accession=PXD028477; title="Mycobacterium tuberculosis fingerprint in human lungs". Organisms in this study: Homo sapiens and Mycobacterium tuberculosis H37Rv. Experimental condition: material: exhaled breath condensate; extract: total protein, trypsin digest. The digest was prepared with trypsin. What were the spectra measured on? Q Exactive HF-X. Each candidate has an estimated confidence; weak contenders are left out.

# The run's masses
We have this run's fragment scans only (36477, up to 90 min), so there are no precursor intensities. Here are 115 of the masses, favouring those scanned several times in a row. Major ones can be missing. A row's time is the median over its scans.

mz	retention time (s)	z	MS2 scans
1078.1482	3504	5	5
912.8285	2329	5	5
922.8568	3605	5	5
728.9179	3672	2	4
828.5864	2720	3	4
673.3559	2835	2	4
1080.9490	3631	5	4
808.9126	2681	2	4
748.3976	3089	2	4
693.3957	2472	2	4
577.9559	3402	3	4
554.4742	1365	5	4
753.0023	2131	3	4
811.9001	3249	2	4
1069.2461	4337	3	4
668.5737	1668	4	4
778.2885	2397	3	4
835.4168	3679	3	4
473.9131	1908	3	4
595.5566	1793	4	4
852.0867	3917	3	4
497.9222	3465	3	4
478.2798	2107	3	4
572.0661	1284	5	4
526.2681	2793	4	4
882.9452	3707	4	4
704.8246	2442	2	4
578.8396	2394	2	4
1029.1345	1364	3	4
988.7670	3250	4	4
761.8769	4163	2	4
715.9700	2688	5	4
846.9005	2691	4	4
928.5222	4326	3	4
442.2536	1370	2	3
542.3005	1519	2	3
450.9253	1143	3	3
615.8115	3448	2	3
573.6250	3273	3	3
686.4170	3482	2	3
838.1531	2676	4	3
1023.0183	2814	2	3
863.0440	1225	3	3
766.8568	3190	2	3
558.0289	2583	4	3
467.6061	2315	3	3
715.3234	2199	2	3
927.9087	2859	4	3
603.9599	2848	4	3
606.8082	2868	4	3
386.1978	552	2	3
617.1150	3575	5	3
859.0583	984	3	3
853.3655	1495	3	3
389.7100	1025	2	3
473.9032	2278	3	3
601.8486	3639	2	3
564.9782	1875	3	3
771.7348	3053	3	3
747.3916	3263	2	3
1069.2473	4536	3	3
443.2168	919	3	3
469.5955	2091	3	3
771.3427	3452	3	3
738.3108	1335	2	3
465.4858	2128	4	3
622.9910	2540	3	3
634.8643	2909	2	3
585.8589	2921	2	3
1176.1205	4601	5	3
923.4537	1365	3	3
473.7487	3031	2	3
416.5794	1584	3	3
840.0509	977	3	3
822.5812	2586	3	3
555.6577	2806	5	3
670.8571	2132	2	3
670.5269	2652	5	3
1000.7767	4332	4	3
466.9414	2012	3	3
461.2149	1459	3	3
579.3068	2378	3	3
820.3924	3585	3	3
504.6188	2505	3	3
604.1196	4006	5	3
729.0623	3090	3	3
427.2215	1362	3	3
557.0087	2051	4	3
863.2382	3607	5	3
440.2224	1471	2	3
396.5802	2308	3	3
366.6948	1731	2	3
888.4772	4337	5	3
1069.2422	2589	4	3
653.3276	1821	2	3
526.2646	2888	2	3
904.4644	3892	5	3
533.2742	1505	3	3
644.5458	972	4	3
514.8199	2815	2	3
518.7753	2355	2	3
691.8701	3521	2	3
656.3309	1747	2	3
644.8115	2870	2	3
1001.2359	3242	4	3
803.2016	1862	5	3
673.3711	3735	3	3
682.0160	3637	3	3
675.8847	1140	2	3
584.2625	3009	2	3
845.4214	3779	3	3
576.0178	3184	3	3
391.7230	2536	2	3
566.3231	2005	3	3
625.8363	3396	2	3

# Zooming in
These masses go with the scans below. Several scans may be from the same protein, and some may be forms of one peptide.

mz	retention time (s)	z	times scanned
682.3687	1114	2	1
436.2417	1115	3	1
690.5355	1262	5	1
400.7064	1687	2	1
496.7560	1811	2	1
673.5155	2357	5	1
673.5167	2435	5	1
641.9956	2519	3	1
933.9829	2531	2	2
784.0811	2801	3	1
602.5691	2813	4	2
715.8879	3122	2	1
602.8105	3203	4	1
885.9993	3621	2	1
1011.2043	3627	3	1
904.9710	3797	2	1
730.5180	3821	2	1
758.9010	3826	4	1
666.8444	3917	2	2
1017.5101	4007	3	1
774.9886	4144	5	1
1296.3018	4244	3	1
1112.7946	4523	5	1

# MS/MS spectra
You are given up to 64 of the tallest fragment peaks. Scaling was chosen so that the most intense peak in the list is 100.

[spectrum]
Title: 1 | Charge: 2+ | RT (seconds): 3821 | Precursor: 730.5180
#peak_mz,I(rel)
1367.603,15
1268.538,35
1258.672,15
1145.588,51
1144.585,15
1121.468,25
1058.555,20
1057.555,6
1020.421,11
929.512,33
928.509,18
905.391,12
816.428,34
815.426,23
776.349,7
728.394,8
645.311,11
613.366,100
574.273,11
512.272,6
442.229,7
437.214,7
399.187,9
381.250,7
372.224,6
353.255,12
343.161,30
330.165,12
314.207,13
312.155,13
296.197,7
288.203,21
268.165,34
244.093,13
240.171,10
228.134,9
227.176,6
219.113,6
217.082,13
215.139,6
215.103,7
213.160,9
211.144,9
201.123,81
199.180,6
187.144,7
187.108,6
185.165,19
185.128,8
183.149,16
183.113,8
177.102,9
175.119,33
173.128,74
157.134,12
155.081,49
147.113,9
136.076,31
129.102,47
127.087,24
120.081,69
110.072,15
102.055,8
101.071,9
Fragment annotation: none made
What it could be: no confident match
A peptide near this m/z would explain some peaks: SLLSELSDPVELR (2+, m/z 729.40): 175.119 is y1, 201.123 is b2, 288.203 is y2, 314.207 is b3, 613.366 is y5, 728.394 is y6, 815.426 is y7, 928.509 is y8, 1057.555 is y9, 1144.585 is y10

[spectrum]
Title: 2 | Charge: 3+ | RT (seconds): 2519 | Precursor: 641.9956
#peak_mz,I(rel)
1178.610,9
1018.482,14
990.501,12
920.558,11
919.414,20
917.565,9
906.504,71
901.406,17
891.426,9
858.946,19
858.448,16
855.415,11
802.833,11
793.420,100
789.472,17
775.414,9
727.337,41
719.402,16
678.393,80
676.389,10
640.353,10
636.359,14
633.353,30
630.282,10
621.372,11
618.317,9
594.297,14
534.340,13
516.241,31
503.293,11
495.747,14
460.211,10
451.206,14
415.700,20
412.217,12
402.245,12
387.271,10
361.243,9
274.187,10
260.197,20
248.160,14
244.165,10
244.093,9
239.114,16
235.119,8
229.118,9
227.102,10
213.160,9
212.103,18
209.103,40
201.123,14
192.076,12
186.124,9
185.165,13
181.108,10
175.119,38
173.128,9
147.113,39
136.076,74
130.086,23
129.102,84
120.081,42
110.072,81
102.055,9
Fragment annotation: 102.055 is immonium E, 120.081 is immonium F, 136.076 is immonium Y, 175.119 is y1, 274.187 is y2, 387.271 is y3, 412.217 is int(PEK[+57.0215]), 451.206 is b7-H2O^2+, 460.211 is b7^2+, 503.293 is y9^2+, 534.340 is y4, 621.372 is y5, 678.393 is y6, 775.414 is y7-H2O, 793.420 is y7, 891.426 is a7, 901.406 is b7-H2O, 906.504 is y8, 919.414 is b7, 1018.482 is b8
What it could be:
1. YPEK[+57.0215]QDTVIDGSFIVR (prob. 35%)
2. [+57.0215]-YPEKQDTVIDGSFIVR (prob. 20%)
3. YPE[+57.0215]KQDTVIDGSFIVR (prob. 5%)
4. YPE[+57.0215]KQDTVLDGSFIVR (prob. 5%)

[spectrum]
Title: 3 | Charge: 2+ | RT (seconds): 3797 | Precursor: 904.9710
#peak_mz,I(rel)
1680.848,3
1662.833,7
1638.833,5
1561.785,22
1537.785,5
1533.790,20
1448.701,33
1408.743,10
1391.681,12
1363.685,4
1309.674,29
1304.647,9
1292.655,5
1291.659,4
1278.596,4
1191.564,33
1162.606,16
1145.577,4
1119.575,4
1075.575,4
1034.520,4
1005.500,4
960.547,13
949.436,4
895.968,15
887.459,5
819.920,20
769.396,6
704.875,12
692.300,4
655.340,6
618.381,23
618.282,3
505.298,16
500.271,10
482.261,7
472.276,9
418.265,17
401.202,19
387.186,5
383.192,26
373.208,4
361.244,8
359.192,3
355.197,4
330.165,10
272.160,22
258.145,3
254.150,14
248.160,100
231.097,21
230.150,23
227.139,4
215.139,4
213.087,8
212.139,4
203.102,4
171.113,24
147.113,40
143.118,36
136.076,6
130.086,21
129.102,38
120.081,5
Fragment annotation: 120.081 is immonium F, 129.102 is y1-H2O, 130.086 is y1-NH3, 143.118 is a2, 147.113 is y1, 171.113 is b2, 203.102 is int(TE-CO), 213.087 is int(TE-H2O), 215.139 is int(IT), 230.150 is y2-H2O, 231.097 is int(TE), 248.160 is y2, 254.150 is b3-H2O, 258.145 is int(LSG), 272.160 is b3, 330.165 is int(TEV), 359.192 is int(SGIT), 361.244 is y3, 373.208 is a4, 383.192 is b4-H2O, 387.186 is int(ADLS), 401.202 is b4, 418.265 is y4, 472.276 is a5, 482.261 is b5-H2O, 500.271 is b5, 505.298 is y5, 618.381 is y6, 655.340 is y12^2+, 704.875 is y13^2+, 769.396 is y14^2+, 819.920 is y15^2+, 895.968 is precursor-H2O^2+, 960.547 is y9, 1005.500 is b9, 1075.575 is y10, 1145.577 is y11-NH3, 1162.606 is y11, 1191.564 is b11, 1291.659 is y12-H2O, 1292.655 is y12-NH3, 1304.647 is b12, 1309.674 is y12, 1363.685 is a13, 1391.681 is b13, 1408.743 is y13, 1448.701 is b14, 1533.790 is a15, 1537.785 is y14, 1561.785 is b15, 1638.833 is y15, 1662.833 is b16
What it could be:
1. GITEVFSDRADLSGITK (prob. 99%)

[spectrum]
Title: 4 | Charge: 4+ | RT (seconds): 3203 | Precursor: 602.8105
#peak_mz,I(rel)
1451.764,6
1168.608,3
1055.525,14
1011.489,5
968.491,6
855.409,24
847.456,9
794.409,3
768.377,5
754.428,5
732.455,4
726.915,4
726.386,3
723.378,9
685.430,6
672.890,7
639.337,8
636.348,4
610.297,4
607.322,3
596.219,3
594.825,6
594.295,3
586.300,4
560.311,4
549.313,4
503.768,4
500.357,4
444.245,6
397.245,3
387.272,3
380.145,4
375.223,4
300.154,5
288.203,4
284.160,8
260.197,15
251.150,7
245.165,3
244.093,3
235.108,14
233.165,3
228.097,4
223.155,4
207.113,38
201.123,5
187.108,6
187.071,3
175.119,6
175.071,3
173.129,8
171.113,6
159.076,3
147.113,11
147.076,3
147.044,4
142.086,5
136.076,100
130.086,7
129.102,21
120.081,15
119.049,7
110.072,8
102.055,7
Fragment annotation: 102.055 is immonium E, 110.072 is immonium H, 129.102 is y1-H2O, 130.086 is y1-NH3, 136.076 is immonium Y, 147.076 is int(SS-CO), 147.113 is y1, 159.076 is int(AS), 173.129 is int(LS-CO), 175.071 is int(SS), 201.123 is int(LS), 207.113 is a2, 223.155 is int(LH-CO), 235.108 is b2, 251.150 is int(LH), 260.197 is y2, 284.160 is int(PK[+58.0055]), 375.223 is y3, 380.145 is int(TYD), 397.245 is int(LPK[+58.0055]), 639.337 is y5, 726.386 is y12^2+, 768.377 is y6, 855.409 is y7, 968.491 is y8, 1055.525 is y9, 1168.608 is y10, 1451.764 is y12
What it could be:
1. YASSANLHLPK[+58.0055]LSISETYDLK (prob. 75%)

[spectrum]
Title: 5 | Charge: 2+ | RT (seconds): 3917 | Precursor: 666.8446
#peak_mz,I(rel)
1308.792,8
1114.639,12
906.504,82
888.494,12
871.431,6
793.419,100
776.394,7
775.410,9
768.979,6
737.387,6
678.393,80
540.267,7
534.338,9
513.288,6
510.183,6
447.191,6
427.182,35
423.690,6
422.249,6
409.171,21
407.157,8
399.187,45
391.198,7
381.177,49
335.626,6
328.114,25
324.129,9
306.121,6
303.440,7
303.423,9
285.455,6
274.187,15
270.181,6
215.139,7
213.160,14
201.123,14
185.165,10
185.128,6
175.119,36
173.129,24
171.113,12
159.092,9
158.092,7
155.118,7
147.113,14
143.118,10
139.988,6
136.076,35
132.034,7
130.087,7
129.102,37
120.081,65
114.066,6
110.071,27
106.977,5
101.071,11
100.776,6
Fragment annotation: 101.071 is immonium Q, 120.081 is immonium F, 158.092 is y1-NH3, 173.129 is int(TV-CO), 175.119 is y1, 185.165 is int(VI-CO), 201.123 is int(TV), 213.160 is int(VI), 274.187 is y2, 328.114 is b3, 399.187 is a4, 407.157 is int(DGSF), 409.171 is b4-H2O, 427.182 is b4, 534.338 is y4, 540.267 is b5, 678.393 is y6, 775.410 is y7-H2O, 776.394 is y7-NH3, 793.419 is y7, 888.494 is y8-H2O, 906.504 is y8
What it could be:
1. [-17.0265]-QDTVIDGSFIVR (prob. 50%)
2. [-17.0265]-QDTVLDGSFIVR (prob. 50%)
Mass alone cannot separate the I and L versions.

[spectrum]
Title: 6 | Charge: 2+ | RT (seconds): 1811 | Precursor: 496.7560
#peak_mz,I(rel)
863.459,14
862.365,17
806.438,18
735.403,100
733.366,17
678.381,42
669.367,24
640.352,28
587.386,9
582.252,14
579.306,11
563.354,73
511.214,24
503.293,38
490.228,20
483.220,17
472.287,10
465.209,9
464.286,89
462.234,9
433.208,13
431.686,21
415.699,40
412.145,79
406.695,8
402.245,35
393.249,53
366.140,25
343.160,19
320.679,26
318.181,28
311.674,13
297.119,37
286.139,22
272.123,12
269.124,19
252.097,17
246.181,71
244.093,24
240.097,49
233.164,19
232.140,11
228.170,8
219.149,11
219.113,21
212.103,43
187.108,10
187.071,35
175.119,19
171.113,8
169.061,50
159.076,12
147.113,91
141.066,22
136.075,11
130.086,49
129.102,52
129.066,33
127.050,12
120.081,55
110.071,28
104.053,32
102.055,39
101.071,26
Fragment annotation: 101.071 is int(GA-CO), 102.055 is a1, 120.081 is immonium F, 129.066 is int(GA), 129.102 is y1-H2O, 130.086 is y1-NH3, 147.113 is y1, 159.076 is a2, 169.061 is b2-H2O, 171.113 is int(VA), 187.071 is b2, 219.113 is int(AF), 228.170 is y2-H2O, 240.097 is b3-H2O, 244.093 is int(AGD), 246.181 is y2, 272.123 is int(GDV), 286.139 is int(DVA), 297.119 is b4-H2O, 318.181 is int(VAF), 343.160 is int(AGDV), 393.249 is y3, 412.145 is b5-H2O, 433.208 is int(DVAF), 464.286 is y4, 511.214 is b6-H2O, 563.354 is y5, 582.252 is b7-H2O, 678.381 is y6, 735.403 is y7, 806.438 is y8, 863.459 is y9
What it could be:
1. EGAGDVAFVK (prob. 99%)

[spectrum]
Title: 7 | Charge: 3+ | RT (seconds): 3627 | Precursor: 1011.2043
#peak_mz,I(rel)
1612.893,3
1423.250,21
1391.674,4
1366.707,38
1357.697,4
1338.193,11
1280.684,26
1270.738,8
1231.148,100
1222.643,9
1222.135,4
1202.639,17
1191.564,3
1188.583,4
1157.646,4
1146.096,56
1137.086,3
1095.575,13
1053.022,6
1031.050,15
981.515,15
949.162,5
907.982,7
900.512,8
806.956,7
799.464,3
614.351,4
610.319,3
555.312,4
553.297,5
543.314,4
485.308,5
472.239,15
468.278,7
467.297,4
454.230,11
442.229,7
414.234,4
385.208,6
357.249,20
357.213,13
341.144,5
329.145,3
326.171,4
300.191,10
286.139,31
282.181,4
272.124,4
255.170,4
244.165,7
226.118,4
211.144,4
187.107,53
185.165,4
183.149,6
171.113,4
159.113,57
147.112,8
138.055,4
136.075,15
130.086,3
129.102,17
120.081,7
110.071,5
Fragment annotation: 120.081 is immonium F, 129.102 is y1-H2O, 130.086 is y1-NH3, 147.112 is y1, 159.113 is a2, 171.113 is int(LG), 183.149 is int(PL-CO), 187.107 is b2, 211.144 is int(PL), 226.118 is int(QP), 272.124 is int(GDV), 282.181 is b3-H2O, 286.139 is int(LGD), 300.191 is b3, 329.145 is int(GDVG), 357.213 is b4, 357.249 is y3, 385.208 is int(VLGD), 454.230 is b5-H2O, 467.297 is y4-H2O, 468.278 is y4-NH3, 472.239 is b5, 485.308 is y4, 553.297 is b6-H2O, 610.319 is b7-H2O, 614.351 is y5, 799.464 is y6, 806.956 is y14^2+, 900.512 is y7, 907.982 is y16^2+, 949.162 is y26^3+, 981.515 is y17^2+, 1031.050 is y18^2+, 1095.575 is y19^2+, 1137.086 is y20-H2O^2+, 1146.096 is y20^2+, 1157.646 is y10, 1202.639 is y21^2+, 1222.135 is y22-H2O^2+, 1222.643 is y22-NH3^2+, 1231.148 is y22^2+, 1270.738 is y11, 1280.684 is y23^2+, 1357.697 is y25-H2O^2+, 1366.707 is y25^2+, 1423.250 is y26^2+, 1612.893 is y14
What it could be:
1. SVLGDVGITEVFSDRADLSGITK[+57.0215]EQPLK (prob. 90%)

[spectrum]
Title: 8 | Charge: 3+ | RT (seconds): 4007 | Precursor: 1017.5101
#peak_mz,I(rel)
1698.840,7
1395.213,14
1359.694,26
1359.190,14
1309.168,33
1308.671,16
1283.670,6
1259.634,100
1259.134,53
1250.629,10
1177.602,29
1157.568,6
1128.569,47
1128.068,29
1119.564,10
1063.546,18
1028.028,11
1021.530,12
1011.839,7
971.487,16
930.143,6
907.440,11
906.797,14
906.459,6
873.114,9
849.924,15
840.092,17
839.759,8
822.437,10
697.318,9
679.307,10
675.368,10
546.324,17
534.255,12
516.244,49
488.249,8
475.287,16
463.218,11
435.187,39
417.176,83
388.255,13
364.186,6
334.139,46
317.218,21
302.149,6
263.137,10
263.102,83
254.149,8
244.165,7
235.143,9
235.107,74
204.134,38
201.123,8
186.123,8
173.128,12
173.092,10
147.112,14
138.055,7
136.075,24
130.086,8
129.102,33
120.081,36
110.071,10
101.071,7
Fragment annotation: 101.071 is immonium Q, 120.081 is immonium F, 129.102 is y1-H2O, 130.086 is y1-NH3, 136.075 is immonium Y, 147.112 is y1, 173.092 is int(AT), 173.128 is int(TV-CO), 186.123 is y2-H2O, 201.123 is int(TV), 204.134 is y2, 235.107 is a2, 235.143 is int(VY-CO), 263.102 is b2, 263.137 is int(VY), 317.218 is y3, 334.139 is b3, 364.186 is int(TVY), 388.255 is y4, 417.176 is b4-H2O, 435.187 is b4, 463.218 is int(YVEA), 475.287 is y5, 516.244 is b5-H2O, 534.255 is b5, 546.324 is y6, 675.368 is y7, 679.307 is b6-H2O, 697.318 is b6, 822.437 is y8, 849.924 is y16^2+, 906.459 is y25^3+, 906.797 is y25^3+ 13C, 907.440 is y17^2+, 930.143 is y26^3+, 971.487 is y18^2+, 1011.839 is precursor-NH3^3+, 1021.530 is y10, 1028.028 is y19^2+, 1063.546 is y20^2+, 1119.564 is y21-NH3^2+, 1128.068 is y21^2+, 1128.569 is y21^2+ 13C, 1177.602 is y22^2+, 1250.629 is y23-NH3^2+, 1259.134 is y23^2+, 1259.634 is y23^2+ 13C, 1283.670 is y12, 1308.671 is y24^2+, 1309.168 is y24^2+ 13C, 1359.190 is y25^2+, 1359.694 is y25^2+ 13C, 1698.840 is y16
What it could be:
1. DFATVYVEAIKDSGRDYVAQFEASALGK (prob. 99%)

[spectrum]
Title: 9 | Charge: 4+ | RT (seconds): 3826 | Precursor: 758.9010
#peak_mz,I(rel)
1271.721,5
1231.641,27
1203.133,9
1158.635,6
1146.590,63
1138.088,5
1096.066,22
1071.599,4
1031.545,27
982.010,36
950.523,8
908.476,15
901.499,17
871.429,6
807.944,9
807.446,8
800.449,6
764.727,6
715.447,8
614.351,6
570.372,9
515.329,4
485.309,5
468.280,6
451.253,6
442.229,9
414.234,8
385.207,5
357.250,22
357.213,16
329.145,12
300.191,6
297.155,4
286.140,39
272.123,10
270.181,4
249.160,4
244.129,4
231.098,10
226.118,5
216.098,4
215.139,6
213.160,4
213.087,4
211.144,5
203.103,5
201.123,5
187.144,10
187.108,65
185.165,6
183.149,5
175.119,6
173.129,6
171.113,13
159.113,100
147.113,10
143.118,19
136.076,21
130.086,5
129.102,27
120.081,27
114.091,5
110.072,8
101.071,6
Relative to scan 7, this peptide measures about 0.98 Da heavier. Recurring here: scan 7's b2, b3, b4, y1, y3, y4 and y5. Shifted by that mass, divided by the ion's charge: that scan's y6 to 800.449, y7 to 901.499, y10 to 1158.635, y11 to 1271.721, y14^2+ to 807.446.
Fragment annotation: 101.071 is immonium Q, 120.081 is immonium F, 129.102 is y1-H2O, 130.086 is y1-NH3, 143.118 is int(LG-CO), 147.113 is y1, 159.113 is a2, 171.113 is int(LG), 173.129 is int(LS-CO), 183.149 is int(PL-CO), 185.165 is int(VL-CO), 187.108 is b2, 187.144 is int(IT-CO), 201.123 is int(LS), 203.103 is int(TE-CO), 211.144 is int(PL), 213.087 is int(TE-H2O), 213.160 is int(VL), 215.139 is int(IT), 226.118 is int(QP), 231.098 is int(TE), 270.181 is int(VLG), 272.123 is int(GDV), 286.140 is int(LGD), 300.191 is b3, 329.145 is int(GDVG), 357.213 is b4, 357.250 is y3, 385.207 is int(VLGD), 451.253 is y7^2+, 468.280 is y4-NH3, 485.309 is y4, 614.351 is y5, 764.727 is y20^3+, 800.449 is y6, 807.446 is y14^2+, 807.944 is y14^2+ 13C, 901.499 is y7, 908.476 is y16^2+, 982.010 is y17^2+, 1031.545 is y18^2+, 1071.599 is y9, 1096.066 is y19^2+, 1146.590 is y20^2+, 1158.635 is y10, 1203.133 is y21^2+, 1231.641 is y22^2+, 1271.721 is y11
What it could be:
1. SVLGDVGITEVFSDRADLSGITK[+58.0055]EQPLK (prob. 75%)

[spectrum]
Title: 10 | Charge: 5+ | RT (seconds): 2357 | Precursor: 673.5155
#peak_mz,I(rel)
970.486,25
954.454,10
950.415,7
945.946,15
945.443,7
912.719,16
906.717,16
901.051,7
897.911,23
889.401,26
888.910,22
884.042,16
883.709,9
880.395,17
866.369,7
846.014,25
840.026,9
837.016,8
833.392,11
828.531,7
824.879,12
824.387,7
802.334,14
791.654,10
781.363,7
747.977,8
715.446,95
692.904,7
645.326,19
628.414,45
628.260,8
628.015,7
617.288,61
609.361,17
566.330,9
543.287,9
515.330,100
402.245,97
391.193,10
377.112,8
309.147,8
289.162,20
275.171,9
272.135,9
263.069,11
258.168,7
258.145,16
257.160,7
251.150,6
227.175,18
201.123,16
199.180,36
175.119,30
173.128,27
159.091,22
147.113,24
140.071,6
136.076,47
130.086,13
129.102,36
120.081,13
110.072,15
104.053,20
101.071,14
Fragment annotation: 104.053 is immonium M, 129.102 is a2, 136.076 is immonium Y, 173.128 is int(LS-CO), 175.119 is y1, 199.180 is int(LI-CO), 201.123 is int(LS), 227.175 is int(LI), 258.145 is b3, 258.168 is y4^2+, 272.135 is y2-NH3, 289.162 is y2, 402.245 is y3, 515.330 is y4, 628.414 is y5, 715.446 is y6, 781.363 is b13^2+, 791.654 is b19^3+, 828.531 is y7, 846.014 is b20^3+, 883.709 is b21^3+, 884.042 is b21^3+ 13C, 912.719 is b22^3+, 945.443 is b8-H2O, 950.415 is b23^3+
What it could be:
1. VGTRC[+57.0215]C[+57.0215]TKPESERM[+15.9949]PC[+119.0041]TEDYLSLILNR (prob. 30%)

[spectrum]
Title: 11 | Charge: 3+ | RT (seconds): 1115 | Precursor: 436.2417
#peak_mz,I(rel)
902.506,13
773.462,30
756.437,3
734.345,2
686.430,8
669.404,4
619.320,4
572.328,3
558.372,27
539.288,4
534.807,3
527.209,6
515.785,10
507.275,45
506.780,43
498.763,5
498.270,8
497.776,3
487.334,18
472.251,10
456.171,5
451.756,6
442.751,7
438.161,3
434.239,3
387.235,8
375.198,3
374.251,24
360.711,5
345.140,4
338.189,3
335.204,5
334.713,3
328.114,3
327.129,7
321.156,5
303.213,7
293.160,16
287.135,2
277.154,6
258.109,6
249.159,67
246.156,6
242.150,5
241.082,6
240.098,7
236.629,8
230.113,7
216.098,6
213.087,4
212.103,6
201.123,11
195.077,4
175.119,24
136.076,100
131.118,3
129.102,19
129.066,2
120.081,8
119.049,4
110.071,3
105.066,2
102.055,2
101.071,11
Fragment annotation: 101.071 is immonium Q, 102.055 is immonium E, 136.076 is immonium Y, 175.119 is y1, 216.098 is int(SQ), 230.113 is int(QE-CO), 240.098 is int(QE-H2O), 242.150 is int(IQ), 249.159 is a2, 258.109 is int(QE), 277.154 is b2, 287.135 is int(SQA), 303.213 is y2, 327.129 is int(QES-H2O), 335.204 is y6-NH3^2+, 345.140 is int(QES), 374.251 is y3, 387.235 is y7^2+, 442.751 is y8-H2O^2+, 451.756 is y8^2+, 487.334 is y4, 506.780 is y9-H2O^2+, 507.275 is y9-NH3^2+, 515.785 is y9^2+, 558.372 is y5, 572.328 is y10^2+, 669.404 is y6-NH3, 686.430 is y6, 756.437 is y7-NH3, 773.462 is y7, 902.506 is y8
What it could be:
1. YIQESQALAKR (prob. 99%)

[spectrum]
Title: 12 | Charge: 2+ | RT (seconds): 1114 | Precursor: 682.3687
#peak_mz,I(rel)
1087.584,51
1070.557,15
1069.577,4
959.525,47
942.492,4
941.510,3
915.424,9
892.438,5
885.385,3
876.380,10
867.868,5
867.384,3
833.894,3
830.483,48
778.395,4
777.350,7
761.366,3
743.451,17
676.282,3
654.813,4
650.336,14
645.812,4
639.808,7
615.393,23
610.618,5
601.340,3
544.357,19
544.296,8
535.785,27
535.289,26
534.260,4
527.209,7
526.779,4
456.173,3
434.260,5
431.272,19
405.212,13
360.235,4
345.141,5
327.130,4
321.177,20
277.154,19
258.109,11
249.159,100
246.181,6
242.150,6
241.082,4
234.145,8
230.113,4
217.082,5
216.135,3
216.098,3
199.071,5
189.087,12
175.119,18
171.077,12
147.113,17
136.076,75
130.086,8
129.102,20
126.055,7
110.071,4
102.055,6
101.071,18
Against scan 11, the neutral mass is about 57.02 Da heavier. The peaks in common include that scan's b2 and y1. Shifted by that mass: scan 11's y2 to 360.235, y3 to 431.272, y4 to 544.357, y5 to 615.393, y6 to 743.451.
Fragment annotation: 101.071 is immonium Q, 102.055 is immonium E, 136.076 is immonium Y, 175.119 is y1, 189.087 is int(ES-CO), 199.071 is int(ES-H2O), 216.098 is int(SQ), 217.082 is int(ES), 230.113 is int(QE-CO), 242.150 is int(IQ), 249.159 is a2, 258.109 is int(QE), 277.154 is b2, 327.130 is int(QES-H2O), 345.141 is int(QES), 360.235 is y2, 405.212 is b3, 431.272 is y3, 534.260 is b4, 535.289 is y9-H2O^2+, 535.785 is y9-NH3^2+, 544.296 is y9^2+, 544.357 is y4, 615.393 is y5, 743.451 is y6, 830.483 is y7, 941.510 is y8-H2O, 942.492 is y8-NH3, 959.525 is y8, 1069.577 is y9-H2O, 1070.557 is y9-NH3, 1087.584 is y9
What it could be:
1. YIQESQALAK[+57.0215]R (prob. 90%)

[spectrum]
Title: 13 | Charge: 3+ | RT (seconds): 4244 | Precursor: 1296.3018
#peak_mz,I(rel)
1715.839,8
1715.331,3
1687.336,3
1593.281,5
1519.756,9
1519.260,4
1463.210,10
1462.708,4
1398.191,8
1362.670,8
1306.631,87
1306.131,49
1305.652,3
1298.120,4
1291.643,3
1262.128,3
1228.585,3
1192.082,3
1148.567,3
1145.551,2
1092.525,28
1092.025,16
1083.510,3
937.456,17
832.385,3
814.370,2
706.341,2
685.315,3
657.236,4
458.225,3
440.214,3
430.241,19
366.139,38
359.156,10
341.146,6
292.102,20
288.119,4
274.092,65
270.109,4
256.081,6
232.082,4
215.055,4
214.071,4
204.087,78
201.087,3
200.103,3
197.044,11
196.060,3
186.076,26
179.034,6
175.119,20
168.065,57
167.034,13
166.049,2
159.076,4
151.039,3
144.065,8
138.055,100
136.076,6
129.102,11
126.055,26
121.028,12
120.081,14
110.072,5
Fragment annotation: none made
What it could be: not identified

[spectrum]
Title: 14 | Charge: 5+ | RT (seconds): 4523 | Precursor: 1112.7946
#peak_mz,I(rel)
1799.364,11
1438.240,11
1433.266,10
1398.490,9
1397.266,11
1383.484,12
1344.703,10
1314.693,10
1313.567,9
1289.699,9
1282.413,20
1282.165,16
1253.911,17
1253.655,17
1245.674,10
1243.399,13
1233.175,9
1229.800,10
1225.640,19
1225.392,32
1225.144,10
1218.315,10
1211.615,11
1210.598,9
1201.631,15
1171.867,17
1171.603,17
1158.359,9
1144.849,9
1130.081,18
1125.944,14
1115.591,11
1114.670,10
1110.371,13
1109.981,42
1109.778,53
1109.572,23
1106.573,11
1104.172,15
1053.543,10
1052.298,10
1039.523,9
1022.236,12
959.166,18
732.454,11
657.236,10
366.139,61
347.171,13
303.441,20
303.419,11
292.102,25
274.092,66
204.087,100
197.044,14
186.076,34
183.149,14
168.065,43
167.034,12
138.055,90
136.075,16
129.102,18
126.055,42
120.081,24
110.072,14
Fragment annotation: none made
What it could be: none found

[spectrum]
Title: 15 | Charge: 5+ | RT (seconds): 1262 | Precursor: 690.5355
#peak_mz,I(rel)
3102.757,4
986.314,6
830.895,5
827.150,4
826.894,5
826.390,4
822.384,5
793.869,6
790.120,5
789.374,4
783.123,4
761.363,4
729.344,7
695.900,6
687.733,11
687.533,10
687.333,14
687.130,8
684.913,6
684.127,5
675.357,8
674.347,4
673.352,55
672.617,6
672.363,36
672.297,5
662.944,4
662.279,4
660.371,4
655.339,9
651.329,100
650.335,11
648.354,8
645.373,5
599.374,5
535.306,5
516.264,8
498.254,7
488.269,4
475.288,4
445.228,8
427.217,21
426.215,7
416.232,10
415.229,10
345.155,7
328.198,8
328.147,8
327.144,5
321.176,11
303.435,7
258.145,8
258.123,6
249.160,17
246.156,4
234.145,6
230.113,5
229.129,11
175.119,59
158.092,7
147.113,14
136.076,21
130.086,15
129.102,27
Fragment annotation: none made
What it could be: unidentified

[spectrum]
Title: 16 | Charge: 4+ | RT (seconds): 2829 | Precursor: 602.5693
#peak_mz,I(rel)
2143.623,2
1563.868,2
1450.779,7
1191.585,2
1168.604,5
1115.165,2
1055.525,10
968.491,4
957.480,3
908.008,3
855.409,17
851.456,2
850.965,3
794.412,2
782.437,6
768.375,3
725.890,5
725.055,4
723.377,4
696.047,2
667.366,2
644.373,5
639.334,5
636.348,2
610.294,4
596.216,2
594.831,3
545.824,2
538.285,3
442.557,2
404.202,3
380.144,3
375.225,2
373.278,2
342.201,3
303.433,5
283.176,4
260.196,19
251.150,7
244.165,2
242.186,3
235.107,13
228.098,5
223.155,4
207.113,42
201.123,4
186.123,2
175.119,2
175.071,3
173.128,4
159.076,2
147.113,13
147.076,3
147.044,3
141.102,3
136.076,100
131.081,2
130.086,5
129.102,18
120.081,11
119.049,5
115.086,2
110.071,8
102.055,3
Fragment annotation: 102.055 is immonium E, 110.071 is immonium H, 129.102 is y1-H2O, 130.086 is y1-NH3, 131.081 is int(AS-CO), 136.076 is immonium Y, 147.076 is int(SS-CO), 147.113 is y1, 159.076 is int(AS), 173.128 is int(LS-CO), 175.071 is int(SS), 201.123 is int(LS), 207.113 is a2, 223.155 is int(LH-CO), 235.107 is b2, 242.186 is y2-H2O, 251.150 is int(LH), 260.196 is y2, 283.176 is int(PK[+57.0215]), 375.225 is y3, 380.144 is int(TYD), 538.285 is y4, 639.334 is y5, 696.047 is y18^3+, 725.055 is y19^3+, 725.890 is y12^2+, 768.375 is y6, 782.437 is y13^2+, 850.965 is y14^2+, 855.409 is y7, 957.480 is b9, 968.491 is y8, 1055.525 is y9, 1168.604 is y10, 1450.779 is y12, 1563.868 is y13
What it could be:
1. YASSANLHLPK[+57.0215]LSISETYDLK (prob. 75%)

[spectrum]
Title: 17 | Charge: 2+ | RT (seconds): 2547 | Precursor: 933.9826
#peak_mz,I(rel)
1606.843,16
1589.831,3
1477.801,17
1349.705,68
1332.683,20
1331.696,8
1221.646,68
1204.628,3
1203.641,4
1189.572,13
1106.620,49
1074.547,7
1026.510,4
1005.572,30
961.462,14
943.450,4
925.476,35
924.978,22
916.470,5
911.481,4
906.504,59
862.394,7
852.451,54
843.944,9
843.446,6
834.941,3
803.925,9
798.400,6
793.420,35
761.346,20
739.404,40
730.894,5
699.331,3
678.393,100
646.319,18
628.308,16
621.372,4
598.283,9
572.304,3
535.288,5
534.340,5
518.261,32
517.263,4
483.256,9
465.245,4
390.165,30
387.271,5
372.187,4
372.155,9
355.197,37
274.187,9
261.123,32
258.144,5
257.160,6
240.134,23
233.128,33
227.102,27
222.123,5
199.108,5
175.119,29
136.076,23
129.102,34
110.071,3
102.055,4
Fragment annotation: 102.055 is immonium E, 136.076 is immonium Y, 175.119 is y1, 199.108 is int(PE-CO), 227.102 is int(PE), 233.128 is a2, 240.134 is int(EK-H2O), 257.160 is y2-NH3, 258.144 is int(EK), 261.123 is b2, 274.187 is y2, 355.197 is int(PEK), 372.155 is b3-H2O, 372.187 is int(KQD), 387.271 is y3, 390.165 is b3, 483.256 is int(PEKQ), 518.261 is b4, 534.340 is y4, 598.283 is int(PEKQD), 621.372 is y5, 628.308 is b5-H2O, 646.319 is b5, 678.393 is y6, 699.331 is int(PEKQDT), 730.894 is y13-NH3^2+, 739.404 is y13^2+, 761.346 is b6, 793.420 is y7, 803.925 is y14^2+, 843.446 is y15-H2O^2+, 843.944 is y15-NH3^2+, 852.451 is y15^2+, 862.394 is b7, 906.504 is y8, 924.978 is precursor-H2O^2+, 925.476 is precursor-NH3^2+, 943.450 is b8-H2O, 961.462 is b8, 1005.572 is y9, 1074.547 is b9, 1106.620 is y10, 1189.572 is b10, 1203.641 is y11-H2O, 1204.628 is y11-NH3, 1221.646 is y11, 1331.696 is y12-H2O, 1332.683 is y12-NH3, 1349.705 is y12, 1477.801 is y13, 1606.843 is y14
What it could be:
1. YPEKQDTVIDGSFIVR (prob. 50%)
2. YPEKQDTVLDGSFIVR (prob. 50%)
Mass alone cannot separate the I and L versions.

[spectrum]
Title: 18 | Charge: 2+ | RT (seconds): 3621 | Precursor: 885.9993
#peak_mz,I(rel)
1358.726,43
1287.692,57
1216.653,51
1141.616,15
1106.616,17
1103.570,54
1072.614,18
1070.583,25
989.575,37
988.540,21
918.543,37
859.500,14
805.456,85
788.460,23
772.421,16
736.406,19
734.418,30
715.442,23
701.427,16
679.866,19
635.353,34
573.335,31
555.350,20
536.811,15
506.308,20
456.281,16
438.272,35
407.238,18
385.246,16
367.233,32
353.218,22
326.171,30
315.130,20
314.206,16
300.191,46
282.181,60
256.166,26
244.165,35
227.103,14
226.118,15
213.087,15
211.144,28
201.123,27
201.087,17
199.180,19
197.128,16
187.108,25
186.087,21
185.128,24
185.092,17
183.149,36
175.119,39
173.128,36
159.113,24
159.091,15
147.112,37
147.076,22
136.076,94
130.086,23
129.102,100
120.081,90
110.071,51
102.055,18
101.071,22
Fragment annotation: 101.071 is immonium Q, 102.055 is immonium E, 147.076 is y1, 159.113 is a2, 187.108 is b2, 201.087 is y2-NH3, 256.166 is int(LAA), 282.181 is b3-H2O, 300.191 is b3, 314.206 is int(SIL), 315.130 is y3-NH3, 385.246 is int(SILA), 555.350 is b6, 573.335 is y5, 679.866 is y13^2+, 701.427 is y6, 736.406 is y14^2+, 788.460 is y7, 859.500 is y8, 988.540 is y9, 1070.583 is b11, 1103.570 is y10, 1216.653 is y11, 1287.692 is y12, 1358.726 is y13
What it could be:
1. VSILAAIDEASKKLNAQ (prob. 99%)

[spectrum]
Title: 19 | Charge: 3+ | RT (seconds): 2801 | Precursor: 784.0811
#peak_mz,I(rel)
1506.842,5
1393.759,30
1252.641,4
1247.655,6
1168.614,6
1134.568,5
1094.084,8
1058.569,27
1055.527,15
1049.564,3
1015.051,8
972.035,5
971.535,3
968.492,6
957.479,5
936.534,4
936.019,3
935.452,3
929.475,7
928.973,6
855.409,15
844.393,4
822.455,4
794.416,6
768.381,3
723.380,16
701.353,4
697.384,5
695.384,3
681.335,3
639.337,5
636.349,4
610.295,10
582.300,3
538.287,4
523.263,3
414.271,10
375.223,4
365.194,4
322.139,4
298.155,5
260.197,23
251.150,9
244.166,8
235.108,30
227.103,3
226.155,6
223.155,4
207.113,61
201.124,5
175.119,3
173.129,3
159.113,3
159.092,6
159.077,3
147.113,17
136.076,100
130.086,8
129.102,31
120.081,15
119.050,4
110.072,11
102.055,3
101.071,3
Fragment annotation: 102.055 is immonium E, 110.072 is immonium H, 129.102 is y1-H2O, 130.086 is y1-NH3, 136.076 is immonium Y, 147.113 is y1, 159.077 is int(AS), 173.129 is int(LS-CO), 201.124 is int(LS), 207.113 is a2, 223.155 is int(LH-CO), 226.155 is int(PK), 235.108 is b2, 251.150 is int(LH), 260.197 is y2, 322.139 is b3, 365.194 is int(NLH), 375.223 is y3, 538.287 is y4, 639.337 is y5, 697.384 is y12^2+, 768.381 is y6, 822.455 is y14^2+, 844.393 is b8, 855.409 is y7, 936.019 is y16^2+, 957.479 is b9, 968.492 is y8, 971.535 is y17^2+, 972.035 is y17^2+ 13C, 1015.051 is y18^2+, 1049.564 is y19-H2O^2+, 1055.527 is y9, 1058.569 is y19^2+, 1094.084 is y20^2+, 1168.614 is y10, 1393.759 is y12, 1506.842 is y13
What it could be:
1. YASSANLHLPKLSISETYDLK (prob. 99%)

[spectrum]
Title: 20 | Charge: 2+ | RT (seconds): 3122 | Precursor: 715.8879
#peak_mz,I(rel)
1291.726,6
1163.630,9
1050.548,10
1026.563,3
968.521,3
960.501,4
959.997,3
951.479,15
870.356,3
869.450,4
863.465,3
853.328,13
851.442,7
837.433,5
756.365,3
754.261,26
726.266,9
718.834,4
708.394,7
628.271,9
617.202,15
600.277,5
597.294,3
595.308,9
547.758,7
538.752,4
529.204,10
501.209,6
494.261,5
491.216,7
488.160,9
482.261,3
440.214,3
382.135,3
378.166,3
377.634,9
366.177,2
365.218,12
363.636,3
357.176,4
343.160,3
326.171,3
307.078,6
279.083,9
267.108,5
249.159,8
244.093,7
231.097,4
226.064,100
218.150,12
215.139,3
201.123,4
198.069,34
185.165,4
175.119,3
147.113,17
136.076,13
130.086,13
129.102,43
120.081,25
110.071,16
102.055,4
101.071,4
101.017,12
Fragment annotation: 101.071 is immonium Q, 120.081 is immonium F, 129.102 is y1-H2O, 130.086 is y1-NH3, 136.076 is immonium Y, 147.113 is y1, 249.159 is a2, 482.261 is y4, 1026.563 is y9
What it could be:
1. YLQNAFLVAYTK (prob. 35%)

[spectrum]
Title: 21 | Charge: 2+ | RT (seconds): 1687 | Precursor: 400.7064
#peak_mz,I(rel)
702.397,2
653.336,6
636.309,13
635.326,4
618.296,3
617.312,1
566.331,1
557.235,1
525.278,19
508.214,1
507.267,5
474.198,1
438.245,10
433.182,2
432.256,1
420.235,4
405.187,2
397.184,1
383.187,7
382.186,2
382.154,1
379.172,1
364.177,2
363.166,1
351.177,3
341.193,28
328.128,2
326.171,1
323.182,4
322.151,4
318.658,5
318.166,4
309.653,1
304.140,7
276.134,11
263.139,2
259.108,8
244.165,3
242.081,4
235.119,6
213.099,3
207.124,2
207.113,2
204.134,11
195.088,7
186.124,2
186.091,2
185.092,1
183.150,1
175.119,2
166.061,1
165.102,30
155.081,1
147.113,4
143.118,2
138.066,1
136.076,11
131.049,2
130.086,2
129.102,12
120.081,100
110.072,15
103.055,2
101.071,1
Fragment annotation: 101.071 is immonium Q, 110.072 is immonium H, 120.081 is immonium F, 129.102 is y1-H2O, 130.086 is y1-NH3, 147.113 is y1, 185.092 is int(SP), 186.124 is y2-H2O, 195.088 is int(HG), 204.134 is y2, 207.124 is int(PH-CO), 235.119 is int(PH), 259.108 is b2-NH3, 263.139 is y5^2+, 276.134 is b2, 304.140 is int(SPH-H2O), 318.166 is y6-H2O^2+, 318.658 is y6-NH3^2+, 322.151 is int(SPH), 323.182 is y3-H2O, 341.193 is y3, 363.166 is b3, 379.172 is int(SPHG), 420.235 is y4-H2O, 438.245 is y4, 507.267 is y5-H2O, 525.278 is y5, 635.326 is y6-H2O, 636.309 is y6-NH3, 653.336 is y6
What it could be:
1. FQSPHGK (prob. 99%)

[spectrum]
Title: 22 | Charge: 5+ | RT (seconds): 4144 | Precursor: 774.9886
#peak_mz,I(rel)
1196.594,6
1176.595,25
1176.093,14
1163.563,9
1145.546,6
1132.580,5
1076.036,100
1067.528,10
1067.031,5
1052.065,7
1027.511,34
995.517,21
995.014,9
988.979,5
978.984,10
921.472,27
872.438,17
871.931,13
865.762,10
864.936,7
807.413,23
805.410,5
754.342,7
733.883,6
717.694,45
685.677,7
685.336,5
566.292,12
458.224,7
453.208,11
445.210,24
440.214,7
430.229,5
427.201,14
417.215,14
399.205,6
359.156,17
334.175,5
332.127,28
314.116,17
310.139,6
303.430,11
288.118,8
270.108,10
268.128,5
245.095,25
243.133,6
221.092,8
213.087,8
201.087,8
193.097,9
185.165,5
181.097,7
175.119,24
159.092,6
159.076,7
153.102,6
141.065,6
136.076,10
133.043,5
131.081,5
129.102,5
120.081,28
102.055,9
Fragment annotation: 102.055 is immonium E, 120.081 is immonium F, 131.081 is a2, 133.043 is immonium C(cam), 136.076 is immonium Y, 141.065 is b2-H2O, 159.076 is b2, 175.119 is y1, 201.087 is int(EA), 213.087 is int(PD), 243.133 is int(LE), 245.095 is int(PM[+15.9949]), 270.108 is b3-H2O, 288.118 is b3, 310.139 is int(PPD), 314.116 is int(PM[+15.9949]S-H2O), 332.127 is int(PM[+15.9949]S), 359.156 is b4, 430.229 is a5, 440.214 is b5-H2O, 445.210 is int(IPM[+15.9949]S), 453.208 is y3, 458.224 is b5, 566.292 is y4, 685.336 is y16^3+, 717.694 is y17^3+, 733.883 is y11^2+, 807.413 is y12^2+, 865.762 is y21^3+, 871.931 is y13^2+, 872.438 is y13^2+ 13C, 921.472 is y14^2+, 978.984 is y15^2+, 1027.511 is y16^2+, 1067.031 is y17-H2O^2+, 1067.528 is y17-NH3^2+, 1076.036 is y17^2+, 1132.580 is y18^2+, 1145.546 is b12-H2O, 1163.563 is b12, 1176.093 is y19^2+, 1176.595 is y19^2+ 13C
What it could be:
1. GTEAVGSTFLEAIPM[+15.9949]SLPPDVEFNRPFLC[+57.0215]ILYDR (prob. 99%)

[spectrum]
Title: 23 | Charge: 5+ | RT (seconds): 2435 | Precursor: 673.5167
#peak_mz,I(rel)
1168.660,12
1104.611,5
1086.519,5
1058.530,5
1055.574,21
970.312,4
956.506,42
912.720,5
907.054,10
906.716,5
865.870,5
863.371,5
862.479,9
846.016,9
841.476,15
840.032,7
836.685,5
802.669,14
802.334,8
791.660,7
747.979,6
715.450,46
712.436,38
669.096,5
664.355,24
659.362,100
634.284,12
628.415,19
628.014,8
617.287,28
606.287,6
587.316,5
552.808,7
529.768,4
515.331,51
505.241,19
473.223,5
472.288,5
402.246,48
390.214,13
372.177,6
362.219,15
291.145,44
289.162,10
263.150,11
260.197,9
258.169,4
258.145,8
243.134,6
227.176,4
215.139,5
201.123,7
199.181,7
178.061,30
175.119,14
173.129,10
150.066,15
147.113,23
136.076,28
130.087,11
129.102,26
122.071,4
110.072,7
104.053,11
Fragment annotation: 104.053 is immonium M, 129.102 is a2, 136.076 is immonium Y, 175.119 is y1, 258.145 is b3, 258.169 is y4^2+, 289.162 is y2, 402.246 is y3, 515.331 is y4, 628.415 is y5, 715.450 is y6, 791.660 is b19^3+, 912.720 is b22^3+
What it could be:
1. VGTRC[+119.0041]C[+57.0215]TKPESERM[+15.9949]PC[+57.0215]TEDYLSLILNR (prob. 25%)

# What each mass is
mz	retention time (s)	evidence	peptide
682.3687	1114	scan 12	YIQESQALAK[+57.0215]R
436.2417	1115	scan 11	YIQESQALAKR
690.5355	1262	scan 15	unlabelled
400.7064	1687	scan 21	FQSPHGK
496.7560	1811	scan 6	EGAGDVAFVK
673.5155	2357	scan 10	VGTRC[+57.0215]C[+57.0215]TKPESERM[+15.9949]PC[+119.0041]TEDYLSLILNR (only a guess)
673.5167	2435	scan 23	VGTRC[+119.0041]C[+57.0215]TKPESERM[+15.9949]PC[+57.0215]TEDYLSLILNR (only a guess)
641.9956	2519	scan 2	YPEK[+57.0215]QDTVIDGSFIVR (only a guess)
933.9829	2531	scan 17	YPEKQDTVIDGSFIVR (I or L uncertain)
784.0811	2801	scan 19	YASSANLHLPKLSISETYDLK
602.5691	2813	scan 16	YASSANLHLPK[+57.0215]LSISETYDLK (uncertain)
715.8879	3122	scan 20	YLQNAFLVAYTK (only a guess)
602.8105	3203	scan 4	YASSANLHLPK[+58.0055]LSISETYDLK (uncertain)
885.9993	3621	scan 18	VSILAAIDEASKKLNAQ
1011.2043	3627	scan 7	SVLGDVGITEVFSDRADLSGITK[+57.0215]EQPLK
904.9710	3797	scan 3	GITEVFSDRADLSGITK
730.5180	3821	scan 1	unlabelled
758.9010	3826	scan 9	SVLGDVGITEVFSDRADLSGITK[+58.0055]EQPLK (uncertain)
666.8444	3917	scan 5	[-17.0265]-QDTVIDGSFIVR (I or L uncertain)
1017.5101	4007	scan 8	DFATVYVEAIKDSGRDYVAQFEASALGK
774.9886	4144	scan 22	GTEAVGSTFLEAIPM[+15.9949]SLPPDVEFNRPFLC[+57.0215]ILYDR
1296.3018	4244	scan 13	unlabelled
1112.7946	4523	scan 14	unlabelled